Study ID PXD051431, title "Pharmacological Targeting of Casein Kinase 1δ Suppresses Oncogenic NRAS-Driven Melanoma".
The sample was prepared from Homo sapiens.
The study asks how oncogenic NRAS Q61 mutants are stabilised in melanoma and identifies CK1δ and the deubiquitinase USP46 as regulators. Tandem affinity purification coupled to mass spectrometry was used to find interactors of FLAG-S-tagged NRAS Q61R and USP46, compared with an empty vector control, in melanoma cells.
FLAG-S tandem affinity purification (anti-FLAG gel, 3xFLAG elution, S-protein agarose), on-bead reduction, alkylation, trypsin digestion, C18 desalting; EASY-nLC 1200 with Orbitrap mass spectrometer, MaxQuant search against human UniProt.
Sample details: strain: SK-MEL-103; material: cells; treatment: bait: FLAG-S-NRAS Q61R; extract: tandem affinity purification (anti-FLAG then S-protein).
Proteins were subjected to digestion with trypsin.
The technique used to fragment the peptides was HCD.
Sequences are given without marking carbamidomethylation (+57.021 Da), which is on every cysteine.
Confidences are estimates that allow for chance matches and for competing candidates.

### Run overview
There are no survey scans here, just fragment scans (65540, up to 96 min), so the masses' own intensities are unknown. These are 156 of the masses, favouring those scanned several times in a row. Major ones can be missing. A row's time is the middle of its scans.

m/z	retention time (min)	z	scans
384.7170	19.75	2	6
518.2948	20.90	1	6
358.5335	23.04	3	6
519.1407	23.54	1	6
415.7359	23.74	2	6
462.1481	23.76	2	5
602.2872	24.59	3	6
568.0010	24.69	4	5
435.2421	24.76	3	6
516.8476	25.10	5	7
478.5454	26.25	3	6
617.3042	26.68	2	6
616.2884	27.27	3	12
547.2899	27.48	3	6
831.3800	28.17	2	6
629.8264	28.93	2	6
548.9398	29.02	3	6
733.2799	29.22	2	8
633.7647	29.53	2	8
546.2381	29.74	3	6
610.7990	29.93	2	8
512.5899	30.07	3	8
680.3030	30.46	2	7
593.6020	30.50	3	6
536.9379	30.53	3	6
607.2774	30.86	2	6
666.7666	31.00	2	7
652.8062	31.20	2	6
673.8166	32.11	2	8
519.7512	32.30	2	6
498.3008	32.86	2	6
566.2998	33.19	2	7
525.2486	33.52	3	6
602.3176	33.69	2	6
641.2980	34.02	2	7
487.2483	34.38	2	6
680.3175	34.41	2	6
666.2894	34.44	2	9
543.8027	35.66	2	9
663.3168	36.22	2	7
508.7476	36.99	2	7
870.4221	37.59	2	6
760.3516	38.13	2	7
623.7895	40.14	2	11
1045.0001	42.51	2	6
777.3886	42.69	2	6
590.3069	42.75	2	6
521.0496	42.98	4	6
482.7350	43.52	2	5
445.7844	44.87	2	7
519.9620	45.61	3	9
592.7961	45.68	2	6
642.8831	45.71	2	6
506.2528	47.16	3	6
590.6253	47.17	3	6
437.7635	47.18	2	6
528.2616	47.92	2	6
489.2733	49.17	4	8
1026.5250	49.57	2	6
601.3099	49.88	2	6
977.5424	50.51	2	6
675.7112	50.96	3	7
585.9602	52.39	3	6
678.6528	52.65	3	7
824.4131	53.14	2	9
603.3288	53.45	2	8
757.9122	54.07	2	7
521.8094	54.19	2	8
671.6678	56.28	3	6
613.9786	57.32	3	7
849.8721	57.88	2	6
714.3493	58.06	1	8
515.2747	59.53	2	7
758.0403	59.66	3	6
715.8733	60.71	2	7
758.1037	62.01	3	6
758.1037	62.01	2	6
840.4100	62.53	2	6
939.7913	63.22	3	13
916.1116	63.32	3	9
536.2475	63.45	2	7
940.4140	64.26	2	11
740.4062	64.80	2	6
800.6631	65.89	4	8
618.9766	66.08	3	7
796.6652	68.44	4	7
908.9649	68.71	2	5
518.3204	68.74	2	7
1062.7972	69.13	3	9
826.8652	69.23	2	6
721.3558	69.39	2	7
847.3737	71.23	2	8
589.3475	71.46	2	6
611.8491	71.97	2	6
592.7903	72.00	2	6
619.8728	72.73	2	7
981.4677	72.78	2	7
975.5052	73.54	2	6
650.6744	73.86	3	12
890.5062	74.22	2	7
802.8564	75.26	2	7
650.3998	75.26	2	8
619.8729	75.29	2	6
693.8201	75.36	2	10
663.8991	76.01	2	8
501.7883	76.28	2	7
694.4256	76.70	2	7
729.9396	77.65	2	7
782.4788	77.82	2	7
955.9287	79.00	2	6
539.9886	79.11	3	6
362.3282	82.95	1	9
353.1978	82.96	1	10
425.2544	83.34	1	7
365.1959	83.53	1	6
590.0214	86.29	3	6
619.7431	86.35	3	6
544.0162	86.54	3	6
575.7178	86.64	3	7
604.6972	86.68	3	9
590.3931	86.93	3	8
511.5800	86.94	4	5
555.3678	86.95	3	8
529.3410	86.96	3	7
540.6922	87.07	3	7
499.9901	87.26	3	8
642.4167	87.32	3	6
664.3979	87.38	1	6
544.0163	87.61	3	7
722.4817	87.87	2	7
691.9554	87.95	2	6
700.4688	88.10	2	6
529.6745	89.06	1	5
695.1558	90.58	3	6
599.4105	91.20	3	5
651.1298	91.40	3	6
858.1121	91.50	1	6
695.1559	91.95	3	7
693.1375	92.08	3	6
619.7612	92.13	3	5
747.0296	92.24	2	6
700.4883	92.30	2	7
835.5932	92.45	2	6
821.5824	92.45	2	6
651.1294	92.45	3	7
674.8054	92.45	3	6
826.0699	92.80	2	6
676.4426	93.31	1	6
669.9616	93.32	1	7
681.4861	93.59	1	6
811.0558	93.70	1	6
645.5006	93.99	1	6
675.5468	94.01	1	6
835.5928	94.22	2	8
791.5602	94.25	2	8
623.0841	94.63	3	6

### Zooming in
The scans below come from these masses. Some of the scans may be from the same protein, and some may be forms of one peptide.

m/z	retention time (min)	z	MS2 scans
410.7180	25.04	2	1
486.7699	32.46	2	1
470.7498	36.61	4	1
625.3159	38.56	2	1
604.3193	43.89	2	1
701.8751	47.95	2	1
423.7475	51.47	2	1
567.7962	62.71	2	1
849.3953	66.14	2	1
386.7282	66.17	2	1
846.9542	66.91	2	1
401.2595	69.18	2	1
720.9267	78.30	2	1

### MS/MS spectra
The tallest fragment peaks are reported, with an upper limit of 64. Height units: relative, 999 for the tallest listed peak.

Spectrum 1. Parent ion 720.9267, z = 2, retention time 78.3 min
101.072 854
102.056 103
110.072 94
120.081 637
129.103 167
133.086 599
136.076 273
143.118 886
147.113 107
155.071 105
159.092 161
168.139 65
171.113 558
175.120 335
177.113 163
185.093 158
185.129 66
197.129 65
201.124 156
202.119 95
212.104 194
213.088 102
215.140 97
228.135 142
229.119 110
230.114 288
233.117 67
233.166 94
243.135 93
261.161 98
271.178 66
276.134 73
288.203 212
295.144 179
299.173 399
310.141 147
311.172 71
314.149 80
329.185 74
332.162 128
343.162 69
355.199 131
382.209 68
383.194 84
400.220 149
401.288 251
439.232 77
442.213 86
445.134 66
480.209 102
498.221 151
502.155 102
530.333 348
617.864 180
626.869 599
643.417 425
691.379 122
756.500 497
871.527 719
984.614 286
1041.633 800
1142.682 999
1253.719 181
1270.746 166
Top candidate: AVQTGLDLLEILR
Certainty: confident, 99%
From: 2',3'-cyclic-nucleotide 3'-phosphodiesterase (CNP, P09543)
Matched peaks:
- immonium Q, 101.072
- immonium E, 102.056
- a2+, 143.118
- b2+, 171.113
- y1+, 175.120
- int. LD-CO, 201.124
- int. QT-CO, 202.119
- int. QT-H2O, 212.104
- int. LE-CO, 215.140
- int. VQ, 228.135
- int. LD, 229.119
- int. QT, 230.114
- int. LE, 243.135
- a3+, 271.178
- y2+, 288.203
- b3+, 299.173
- int. VQT-H2O, 311.172
- int. VQT, 329.185
- b4-H2O+, 382.209
- b4-NH3+, 383.194
- b4+, 400.220
- y3+, 401.288
- b5-H2O+, 439.232
- y4+, 530.333
- y11-H2O++, 626.869
- y5+, 643.417
- y6+, 756.500
- y7+, 871.527
- y8+, 984.614
- y9+, 1041.633
- y10+, 1142.682
- y11-NH3+, 1253.719
- y11+, 1270.746

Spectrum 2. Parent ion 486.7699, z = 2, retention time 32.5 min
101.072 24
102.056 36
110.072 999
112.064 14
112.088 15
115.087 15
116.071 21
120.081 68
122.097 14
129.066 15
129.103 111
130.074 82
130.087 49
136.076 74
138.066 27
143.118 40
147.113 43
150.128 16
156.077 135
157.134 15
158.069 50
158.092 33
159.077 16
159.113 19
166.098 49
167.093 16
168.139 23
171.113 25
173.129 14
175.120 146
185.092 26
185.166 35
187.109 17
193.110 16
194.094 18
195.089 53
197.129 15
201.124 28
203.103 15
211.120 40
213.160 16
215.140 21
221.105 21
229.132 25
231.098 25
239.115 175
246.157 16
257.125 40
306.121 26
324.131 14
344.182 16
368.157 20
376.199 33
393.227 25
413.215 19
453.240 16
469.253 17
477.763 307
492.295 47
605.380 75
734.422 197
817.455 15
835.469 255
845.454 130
Top candidate: HTEIVFAR
Certainty: confident, 99%
From: Sodium/potassium-transporting ATPase subunit alpha-1 (ATP1A1, P05023) (or a close relative)
Matched peaks:
- immonium E, 102.056
- immonium H, 110.072
- immonium R-NH3, 112.088
- immonium F, 120.081
- y1-NH3+, 158.092
- y1+, 175.120
- int. IV-CO, 185.166
- int. TE-CO, 203.103
- a2+, 211.120
- int. IV, 213.160
- b2-H2O+, 221.105
- y2-NH3+, 229.132
- int. TE, 231.098
- b2+, 239.115
- y2+, 246.157
- int. TEI, 344.182
- b3+, 368.157
- y3-NH3+, 376.199
- y3+, 393.227
- precursor-H2O++, 477.763
- y4+, 492.295
- y5+, 605.380
- y6+, 734.422
- y7-H2O+, 817.455
- y7+, 835.469

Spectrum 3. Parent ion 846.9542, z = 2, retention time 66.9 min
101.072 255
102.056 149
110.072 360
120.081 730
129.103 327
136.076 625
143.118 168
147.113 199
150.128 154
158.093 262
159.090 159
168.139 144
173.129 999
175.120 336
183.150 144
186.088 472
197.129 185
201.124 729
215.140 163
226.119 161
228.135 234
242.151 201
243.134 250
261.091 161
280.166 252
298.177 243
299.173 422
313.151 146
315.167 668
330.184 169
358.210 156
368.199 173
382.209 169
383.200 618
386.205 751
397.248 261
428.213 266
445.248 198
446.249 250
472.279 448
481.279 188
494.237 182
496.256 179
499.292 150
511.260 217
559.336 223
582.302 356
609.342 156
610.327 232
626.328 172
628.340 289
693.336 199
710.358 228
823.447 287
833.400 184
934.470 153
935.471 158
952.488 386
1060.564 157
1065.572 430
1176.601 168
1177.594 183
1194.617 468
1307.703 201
Top candidate: TVNALEIELQAQHNL
Certainty: confident, 99%
From: Keratin, type I cuticular Ha1 (KRT31, Q15323) (or a close relative), a common contaminant
Matched peaks:
- immonium Q, 101.072
- immonium E, 102.056
- immonium H, 110.072
- int. NA-CO, 158.093
- a2+, 173.129
- int. NA, 186.088
- b2+, 201.124
- int. LE-CO, 215.140
- y2-H2O+, 228.135
- int. LQ, 242.151
- int. LE, 243.134
- int. NAL, 299.173
- b3+, 315.167
- a4+, 358.210
- b4-H2O+, 368.199
- y3+, 383.200
- b4+, 386.205
- int. NALE, 428.213
- b5-H2O+, 481.279
- y4-NH3+, 494.237
- b5+, 499.292
- y4+, 511.260
- y5+, 582.302
- b6-H2O+, 610.327
- b6+, 628.340
- y6-NH3+, 693.336
- y6+, 710.358
- y7+, 823.447
- y8-H2O+, 934.470
- y8-NH3+, 935.471
- y8+, 952.488
- y9+, 1065.572
- y10-H2O+, 1176.601
- y10-NH3+, 1177.594
- y10+, 1194.617
- y11+, 1307.703

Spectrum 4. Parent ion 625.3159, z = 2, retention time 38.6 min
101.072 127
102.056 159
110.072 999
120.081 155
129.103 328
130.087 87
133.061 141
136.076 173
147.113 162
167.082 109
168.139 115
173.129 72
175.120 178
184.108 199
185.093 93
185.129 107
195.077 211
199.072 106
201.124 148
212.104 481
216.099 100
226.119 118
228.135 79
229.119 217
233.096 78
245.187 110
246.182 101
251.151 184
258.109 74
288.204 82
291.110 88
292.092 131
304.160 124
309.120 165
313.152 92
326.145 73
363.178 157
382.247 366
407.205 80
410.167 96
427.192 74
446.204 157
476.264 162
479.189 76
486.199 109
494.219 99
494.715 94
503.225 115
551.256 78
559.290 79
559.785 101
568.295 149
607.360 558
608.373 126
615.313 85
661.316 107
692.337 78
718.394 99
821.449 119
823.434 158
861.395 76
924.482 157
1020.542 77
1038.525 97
Top candidate: NPNTSEPQHLL
Certainty: confident, 99%
From: Sodium/potassium-transporting ATPase subunit alpha-1 (ATP1A1, P05023)
Matched peaks:
- immonium Q, 101.072
- immonium E, 102.056
- immonium H, 110.072
- a2+, 184.108
- b2-NH3+, 195.077
- b2+, 212.104
- int. NT, 216.099
- int. PQ, 226.119
- y2+, 245.187
- int. HL, 251.151
- b3-NH3+, 309.120
- int. PNT, 313.152
- b3+, 326.145
- int. PQH, 363.178
- y3+, 382.247
- b4-NH3+, 410.167
- b4+, 427.192
- int. PQHL, 476.264
- b9-H2O++, 494.219
- b9-NH3++, 494.715
- b9++, 503.225
- b10-NH3++, 551.256
- y10-H2O++, 559.290
- y10-NH3++, 559.785
- y10++, 568.295
- y5+, 607.360
- y6-H2O+, 718.394
- y7+, 823.434
- y8+, 924.482
- y9+, 1038.525

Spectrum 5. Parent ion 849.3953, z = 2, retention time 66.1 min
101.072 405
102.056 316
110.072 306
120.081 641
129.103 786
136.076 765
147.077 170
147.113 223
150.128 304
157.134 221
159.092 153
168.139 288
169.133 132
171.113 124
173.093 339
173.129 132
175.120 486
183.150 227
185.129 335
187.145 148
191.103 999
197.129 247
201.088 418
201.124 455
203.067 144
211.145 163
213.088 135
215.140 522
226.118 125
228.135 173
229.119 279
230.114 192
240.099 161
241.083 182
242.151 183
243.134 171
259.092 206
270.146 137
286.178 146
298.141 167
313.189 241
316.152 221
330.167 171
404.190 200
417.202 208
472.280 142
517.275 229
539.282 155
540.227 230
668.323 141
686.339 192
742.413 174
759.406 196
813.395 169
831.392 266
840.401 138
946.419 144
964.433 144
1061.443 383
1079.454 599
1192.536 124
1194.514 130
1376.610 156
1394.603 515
Top candidate: EALKDEYDDLSDLTA
Certainty: confident, 99%
From: Membrane-associated progesterone receptor component 1 (PGRMC1, O00264)
Matched peaks:
- a1+, 102.056
- immonium Y, 136.076
- a2+, 173.093
- y2+, 191.103
- b2+, 201.088
- a3+, 286.178
- int. DLS-H2O, 298.141
- int. DLS, 316.152
- int. DLT, 330.167
- int. SDLT, 417.202
- b5-H2O+, 539.282
- b9++, 540.227
- b6-H2O+, 668.323
- b6+, 686.339
- b7-H2O+, 831.392
- b8-H2O+, 946.419
- b8+, 964.433
- b9-H2O+, 1061.443
- b9+, 1079.454
- b10+, 1192.536
- b12+, 1394.603

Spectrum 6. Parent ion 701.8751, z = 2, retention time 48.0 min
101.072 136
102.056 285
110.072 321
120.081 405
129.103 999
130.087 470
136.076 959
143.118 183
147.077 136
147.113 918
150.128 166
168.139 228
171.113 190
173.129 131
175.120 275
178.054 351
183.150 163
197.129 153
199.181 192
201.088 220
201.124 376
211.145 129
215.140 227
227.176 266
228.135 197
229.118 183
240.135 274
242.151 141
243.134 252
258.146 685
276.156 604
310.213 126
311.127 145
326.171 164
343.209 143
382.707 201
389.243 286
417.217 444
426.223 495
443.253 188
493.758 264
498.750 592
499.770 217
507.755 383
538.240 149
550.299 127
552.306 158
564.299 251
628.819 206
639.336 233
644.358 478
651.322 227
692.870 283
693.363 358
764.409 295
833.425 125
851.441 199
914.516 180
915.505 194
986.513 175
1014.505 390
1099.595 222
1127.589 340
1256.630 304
Top candidate: YMKDLISYLEK
Certainty: confident, 99%
From: Rho GTPase-activating protein 45 (ARHGAP45, Q92619)
Matched peaks:
- immonium E, 102.056
- y1-H2O+, 129.103
- y1-NH3+, 130.087
- immonium Y, 136.076
- y1+, 147.113
- int. IS-CO, 173.129
- int. LI-CO, 199.181
- int. IS, 201.124
- int. LE-CO, 215.140
- int. LI, 227.176
- int. DL, 229.118
- int. LE, 243.134
- y2-H2O+, 258.146
- y2+, 276.156
- b6++, 382.707
- y3+, 389.243
- b7-H2O++, 417.217
- b7++, 426.223
- b8-H2O++, 498.750
- b8++, 507.755
- b4+, 538.240
- y4+, 552.306
- b9++, 564.299
- b10++, 628.819
- y5+, 639.336
- b5+, 651.322
- precursor-H2O++, 692.870
- precursor-NH3++, 693.363
- b6+, 764.409
- b7-H2O+, 833.425
- b7+, 851.441
- a8+, 986.513
- b8+, 1014.505
- a9+, 1099.595
- b9+, 1127.589
- b10+, 1256.630

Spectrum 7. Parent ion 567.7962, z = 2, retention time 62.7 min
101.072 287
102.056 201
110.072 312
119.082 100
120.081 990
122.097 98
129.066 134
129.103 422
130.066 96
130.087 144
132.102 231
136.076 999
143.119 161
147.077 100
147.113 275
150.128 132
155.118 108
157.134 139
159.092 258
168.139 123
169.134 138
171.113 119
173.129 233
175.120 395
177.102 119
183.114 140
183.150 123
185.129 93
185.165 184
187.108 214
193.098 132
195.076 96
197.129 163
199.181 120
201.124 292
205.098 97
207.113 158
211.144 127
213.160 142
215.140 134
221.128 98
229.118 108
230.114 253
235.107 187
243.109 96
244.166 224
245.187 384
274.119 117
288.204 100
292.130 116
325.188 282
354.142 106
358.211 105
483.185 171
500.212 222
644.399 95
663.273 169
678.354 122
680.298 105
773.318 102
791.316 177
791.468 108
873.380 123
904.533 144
Top candidate: QNQEYQVLL
Certainty: confident, 99%
From: Keratin, type I cuticular Ha1 (KRT31, Q15323) (or a close relative), a common contaminant
Matched peaks:
- a1+, 101.072
- immonium E, 102.056
- y1+, 132.102
- immonium Y, 136.076
- b2+, 243.109
- y2+, 245.187
- b3-NH3+, 354.142
- b4-NH3+, 483.185
- b4+, 500.212
- b5+, 663.273
- b6-H2O+, 773.318
- b7-NH3+, 873.380

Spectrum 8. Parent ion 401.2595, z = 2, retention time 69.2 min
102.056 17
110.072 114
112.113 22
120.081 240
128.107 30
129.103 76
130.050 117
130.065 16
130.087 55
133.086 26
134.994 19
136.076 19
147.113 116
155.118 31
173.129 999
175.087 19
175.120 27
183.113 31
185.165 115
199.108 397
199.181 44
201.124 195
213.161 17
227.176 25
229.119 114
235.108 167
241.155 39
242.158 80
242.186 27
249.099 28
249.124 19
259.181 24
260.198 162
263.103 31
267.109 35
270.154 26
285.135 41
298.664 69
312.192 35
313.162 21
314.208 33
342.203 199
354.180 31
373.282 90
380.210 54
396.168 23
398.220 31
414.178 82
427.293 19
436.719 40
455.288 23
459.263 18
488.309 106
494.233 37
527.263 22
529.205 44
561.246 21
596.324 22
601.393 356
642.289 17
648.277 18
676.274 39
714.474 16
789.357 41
Top candidate: SLLDILK
Certainty: leaning, 75%
Close rivals: TVLDILK (doubtful, 25%)
Different peptides fit this precursor.
From: Protein diaphanous homolog 1 (DIAPH1, O60610), if the peptide is right
Matched peaks for the leading candidate:
- y1-H2O+, 129.103
- y1-NH3+, 130.087
- y1+, 147.113
- a2+, 173.129
- b2-H2O+, 183.113
- int. LL-CO, 199.181
- b2+, 201.124
- int. LL, 227.176
- int. LD, 229.119
- y2-H2O+, 242.186
- y2+, 260.198
- b3+, 314.208
- int. LLD, 342.203
- y3+, 373.282
- int. LLDI, 455.288
- y4+, 488.309
- y5+, 601.393
- y6+, 714.474

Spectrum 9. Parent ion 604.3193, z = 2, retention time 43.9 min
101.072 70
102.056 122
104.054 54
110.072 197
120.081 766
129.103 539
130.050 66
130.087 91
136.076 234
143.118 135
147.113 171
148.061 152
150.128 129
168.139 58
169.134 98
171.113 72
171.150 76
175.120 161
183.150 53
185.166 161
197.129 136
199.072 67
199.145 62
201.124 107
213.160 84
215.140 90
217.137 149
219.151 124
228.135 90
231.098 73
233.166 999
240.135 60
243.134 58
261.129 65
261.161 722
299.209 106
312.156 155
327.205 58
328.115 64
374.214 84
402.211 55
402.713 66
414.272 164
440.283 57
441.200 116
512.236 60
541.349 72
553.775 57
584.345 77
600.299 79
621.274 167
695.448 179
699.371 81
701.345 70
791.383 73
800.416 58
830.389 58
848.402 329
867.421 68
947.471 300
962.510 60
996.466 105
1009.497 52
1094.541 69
Top candidate: IFVGGIKEDTE
Certainty: tentative, 50%
Close rivals: LFVGGIKEDTE (tentative, 50%)
Leucine and isoleucine cannot be told apart here.
From: Heterogeneous nuclear ribonucleoproteins A2/B1 (HNRNPA2B1, P22626) (or a close relative)
Matched peaks for the leading candidate:
- immonium E, 102.056
- immonium F, 120.081
- y1-H2O+, 130.050
- int. GI-CO, 143.118
- y1+, 148.061
- int. GI, 171.113
- int. GGI, 228.135
- y2-H2O+, 231.098
- a2+, 233.166
- b2+, 261.161
- int. GIK, 299.209
- int. VGGI, 327.205
- y5+, 621.274
- y7+, 791.383
- y8-H2O+, 830.389
- y8+, 848.402
- y9+, 947.471
- y10+, 1094.541

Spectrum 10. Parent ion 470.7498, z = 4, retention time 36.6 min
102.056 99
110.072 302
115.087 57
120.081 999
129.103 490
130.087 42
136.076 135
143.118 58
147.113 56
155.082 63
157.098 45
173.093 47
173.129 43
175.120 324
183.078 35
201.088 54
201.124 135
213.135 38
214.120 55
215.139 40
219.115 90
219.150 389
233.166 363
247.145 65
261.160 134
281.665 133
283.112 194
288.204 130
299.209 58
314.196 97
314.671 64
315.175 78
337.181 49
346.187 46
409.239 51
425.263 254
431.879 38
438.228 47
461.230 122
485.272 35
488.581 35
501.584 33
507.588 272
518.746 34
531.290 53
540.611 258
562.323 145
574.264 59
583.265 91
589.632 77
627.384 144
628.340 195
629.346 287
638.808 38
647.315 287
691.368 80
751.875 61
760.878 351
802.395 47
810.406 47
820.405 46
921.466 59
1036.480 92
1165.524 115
Top candidate: IFVGGIKEDTEEHHLR
Certainty: tentative, 50%
Close rivals: LFVGGIKEDTEEHHLR (tentative, 50%)
Leucine and isoleucine cannot be told apart here.
From: Heterogeneous nuclear ribonucleoproteins A2/B1 (HNRNPA2B1, P22626) (or a close relative)
Matched peaks for the leading candidate:
- immonium E, 102.056
- immonium H, 110.072
- immonium F, 120.081
- int. VG-CO, 129.103
- int. VG, 157.098
- y1+, 175.120
- y3++, 213.135
- int. VGG, 214.120
- int. FV-CO, 219.150
- a2+, 233.166
- int. FV, 247.145
- b2+, 261.160
- y4++, 281.665
- y2+, 288.204
- int. GIK, 299.209
- y5-H2O++, 337.181
- y5++, 346.187
- y3+, 425.263
- y10+++, 431.879
- y7++, 461.230
- y12+++, 488.581
- y13+++, 507.588
- y8++, 518.746
- y14+++, 540.611
- y4+, 562.323
- y9-H2O++, 574.264
- y9++, 583.265
- y15+++, 589.632
- y10++, 647.315
- y5+, 691.368
- y13-H2O++, 751.875
- y13++, 760.878
- y6-H2O+, 802.395
- y14++, 810.406
- y6+, 820.405
- y8+, 1036.480
- y9+, 1165.524

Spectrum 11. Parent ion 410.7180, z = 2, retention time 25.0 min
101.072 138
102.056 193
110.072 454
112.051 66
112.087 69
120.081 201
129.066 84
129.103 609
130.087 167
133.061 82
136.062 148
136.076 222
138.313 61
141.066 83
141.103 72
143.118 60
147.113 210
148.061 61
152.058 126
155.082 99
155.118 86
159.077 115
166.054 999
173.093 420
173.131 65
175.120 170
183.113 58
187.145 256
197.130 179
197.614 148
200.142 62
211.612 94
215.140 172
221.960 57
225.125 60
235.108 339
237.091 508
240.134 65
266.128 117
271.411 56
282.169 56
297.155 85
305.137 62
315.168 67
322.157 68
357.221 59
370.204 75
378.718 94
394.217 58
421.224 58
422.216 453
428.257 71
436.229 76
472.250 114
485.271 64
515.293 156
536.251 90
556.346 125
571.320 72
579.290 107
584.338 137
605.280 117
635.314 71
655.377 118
Top candidate: KADIGVAM(ox)
Certainty: confident, 99%
From: Sodium/potassium-transporting ATPase subunit alpha-1 (ATP1A1, P05023) (or a close relative)
Matched peaks:
- y1-CH4SO+, 102.056
- y1+, 166.054
- y2-CH4SO+, 173.093
- b2-NH3+, 183.113
- b2+, 200.142
- y2+, 237.091
- b3-H2O+, 297.155
- b3+, 315.168
- precursor-CH4SO++, 378.718
- b4+, 428.257
- b5+, 485.271
- a6+, 556.346
- b6+, 584.338
- b7+, 655.377

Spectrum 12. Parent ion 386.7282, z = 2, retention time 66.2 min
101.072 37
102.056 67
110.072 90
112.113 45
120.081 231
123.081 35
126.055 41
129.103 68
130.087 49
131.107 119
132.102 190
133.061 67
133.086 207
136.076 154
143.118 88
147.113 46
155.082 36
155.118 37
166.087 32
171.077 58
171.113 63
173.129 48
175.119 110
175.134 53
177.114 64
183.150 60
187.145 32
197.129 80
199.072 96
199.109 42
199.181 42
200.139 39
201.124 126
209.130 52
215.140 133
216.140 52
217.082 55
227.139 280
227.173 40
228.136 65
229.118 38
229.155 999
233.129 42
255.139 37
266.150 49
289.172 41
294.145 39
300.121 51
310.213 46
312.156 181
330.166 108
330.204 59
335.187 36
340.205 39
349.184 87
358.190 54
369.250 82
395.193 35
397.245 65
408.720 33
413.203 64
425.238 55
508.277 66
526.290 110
Top candidate: TLETVPL
Certainty: leaning, 80%
From: Heterogeneous nuclear ribonucleoproteins A2/B1 (HNRNPA2B1, P22626) (or a close relative), if the peptide is right
Matched peaks:
- immonium E, 102.056
- y1+, 132.102
- a2+, 187.145
- b2-H2O+, 197.129
- b2+, 215.140
- y2+, 229.155
- y3-H2O+, 310.213
- int. ETV-H2O, 312.156
- int. ETV, 330.166
- b5-H2O+, 526.290

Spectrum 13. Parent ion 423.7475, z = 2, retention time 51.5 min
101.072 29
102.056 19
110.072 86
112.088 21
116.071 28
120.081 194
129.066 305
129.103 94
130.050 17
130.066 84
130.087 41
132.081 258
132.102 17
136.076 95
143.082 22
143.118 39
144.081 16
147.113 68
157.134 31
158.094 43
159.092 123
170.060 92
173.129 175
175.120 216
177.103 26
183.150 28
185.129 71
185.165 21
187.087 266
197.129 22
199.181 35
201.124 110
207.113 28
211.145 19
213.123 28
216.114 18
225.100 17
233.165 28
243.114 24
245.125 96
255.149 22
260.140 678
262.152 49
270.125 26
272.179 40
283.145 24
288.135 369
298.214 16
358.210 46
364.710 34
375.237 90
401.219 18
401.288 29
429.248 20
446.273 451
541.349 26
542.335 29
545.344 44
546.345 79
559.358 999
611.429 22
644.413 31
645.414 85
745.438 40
Top candidate: TWLALSR
Certainty: confident, 99%
From: Sodium/potassium-transporting ATPase subunit alpha-1 (ATP1A1, P05023)
Matched peaks:
- immonium R-NH3, 112.088
- int. LA-CO, 157.134
- y1-NH3+, 158.094
- immonium W, 159.092
- int. LS-CO, 173.129
- y1+, 175.120
- int. LA, 185.129
- int. LS, 201.124
- y2-NH3+, 245.125
- a2+, 260.140
- y2+, 262.152
- b2-H2O+, 270.125
- b2+, 288.135
- int. LAL, 298.214
- y3-NH3+, 358.210
- y6-NH3++, 364.710
- y3+, 375.237
- b3+, 401.219
- y4-NH3+, 429.248
- y4+, 446.273
- y5-H2O+, 541.349
- y5-NH3+, 542.335
- y5+, 559.358
- y6+, 745.438

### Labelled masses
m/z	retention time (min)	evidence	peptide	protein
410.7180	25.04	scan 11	KADIGVAM(ox)	ATP1A1 (or a close relative)
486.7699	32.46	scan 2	HTEIVFAR	ATP1A1 (or a close relative)
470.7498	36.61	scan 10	IFVGGIKEDTEEHHLR (I or L uncertain)	HNRNPA2B1 (or a close relative)
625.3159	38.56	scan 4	NPNTSEPQHLL	ATP1A1
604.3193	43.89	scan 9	IFVGGIKEDTE (I or L uncertain)	HNRNPA2B1 (or a close relative)
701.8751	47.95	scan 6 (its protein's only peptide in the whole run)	YMKDLISYLEK	ARHGAP45 (rests on one peptide)
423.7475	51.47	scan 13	TWLALSR	ATP1A1
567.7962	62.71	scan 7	QNQEYQVLL	KRT31 (or a close relative), a contaminant
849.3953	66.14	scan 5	EALKDEYDDLSDLTA	PGRMC1
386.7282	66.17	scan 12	TLETVPL (uncertain)	HNRNPA2B1 (or a close relative), if the peptide is right
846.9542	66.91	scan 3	TVNALEIELQAQHNL	KRT31 (or a close relative), a contaminant
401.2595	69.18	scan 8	SLLDILK (uncertain)	DIAPH1, if the peptide is right
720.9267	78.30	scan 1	AVQTGLDLLEILR	CNP

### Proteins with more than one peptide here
- Scans 2, 4, 11 and 13: 4 peptides of Sodium/potassium-transporting ATPase subunit alpha-1 (ATP1A1, P05023). These scans cover residues 417-423, 495-505, 685-692 and 727-734 of its 1023 residues. 2 of the peptides could also come from a close relative.
- Scans 3 and 7: 2 peptides of Keratin, type I cuticular Ha1 (KRT31, Q15323), a common contaminant. These scans cover residues 278-292 and 335-343 of its 416 residues. Each could also come from a close relative.
- Scans 9 and 10: 2 peptides of Heterogeneous nuclear ribonucleoproteins A2/B1 (HNRNPA2B1, P22626). These scans cover residues 114-129 of its 353 residues. Each could also come from a close relative. Scan 12 may belong here too.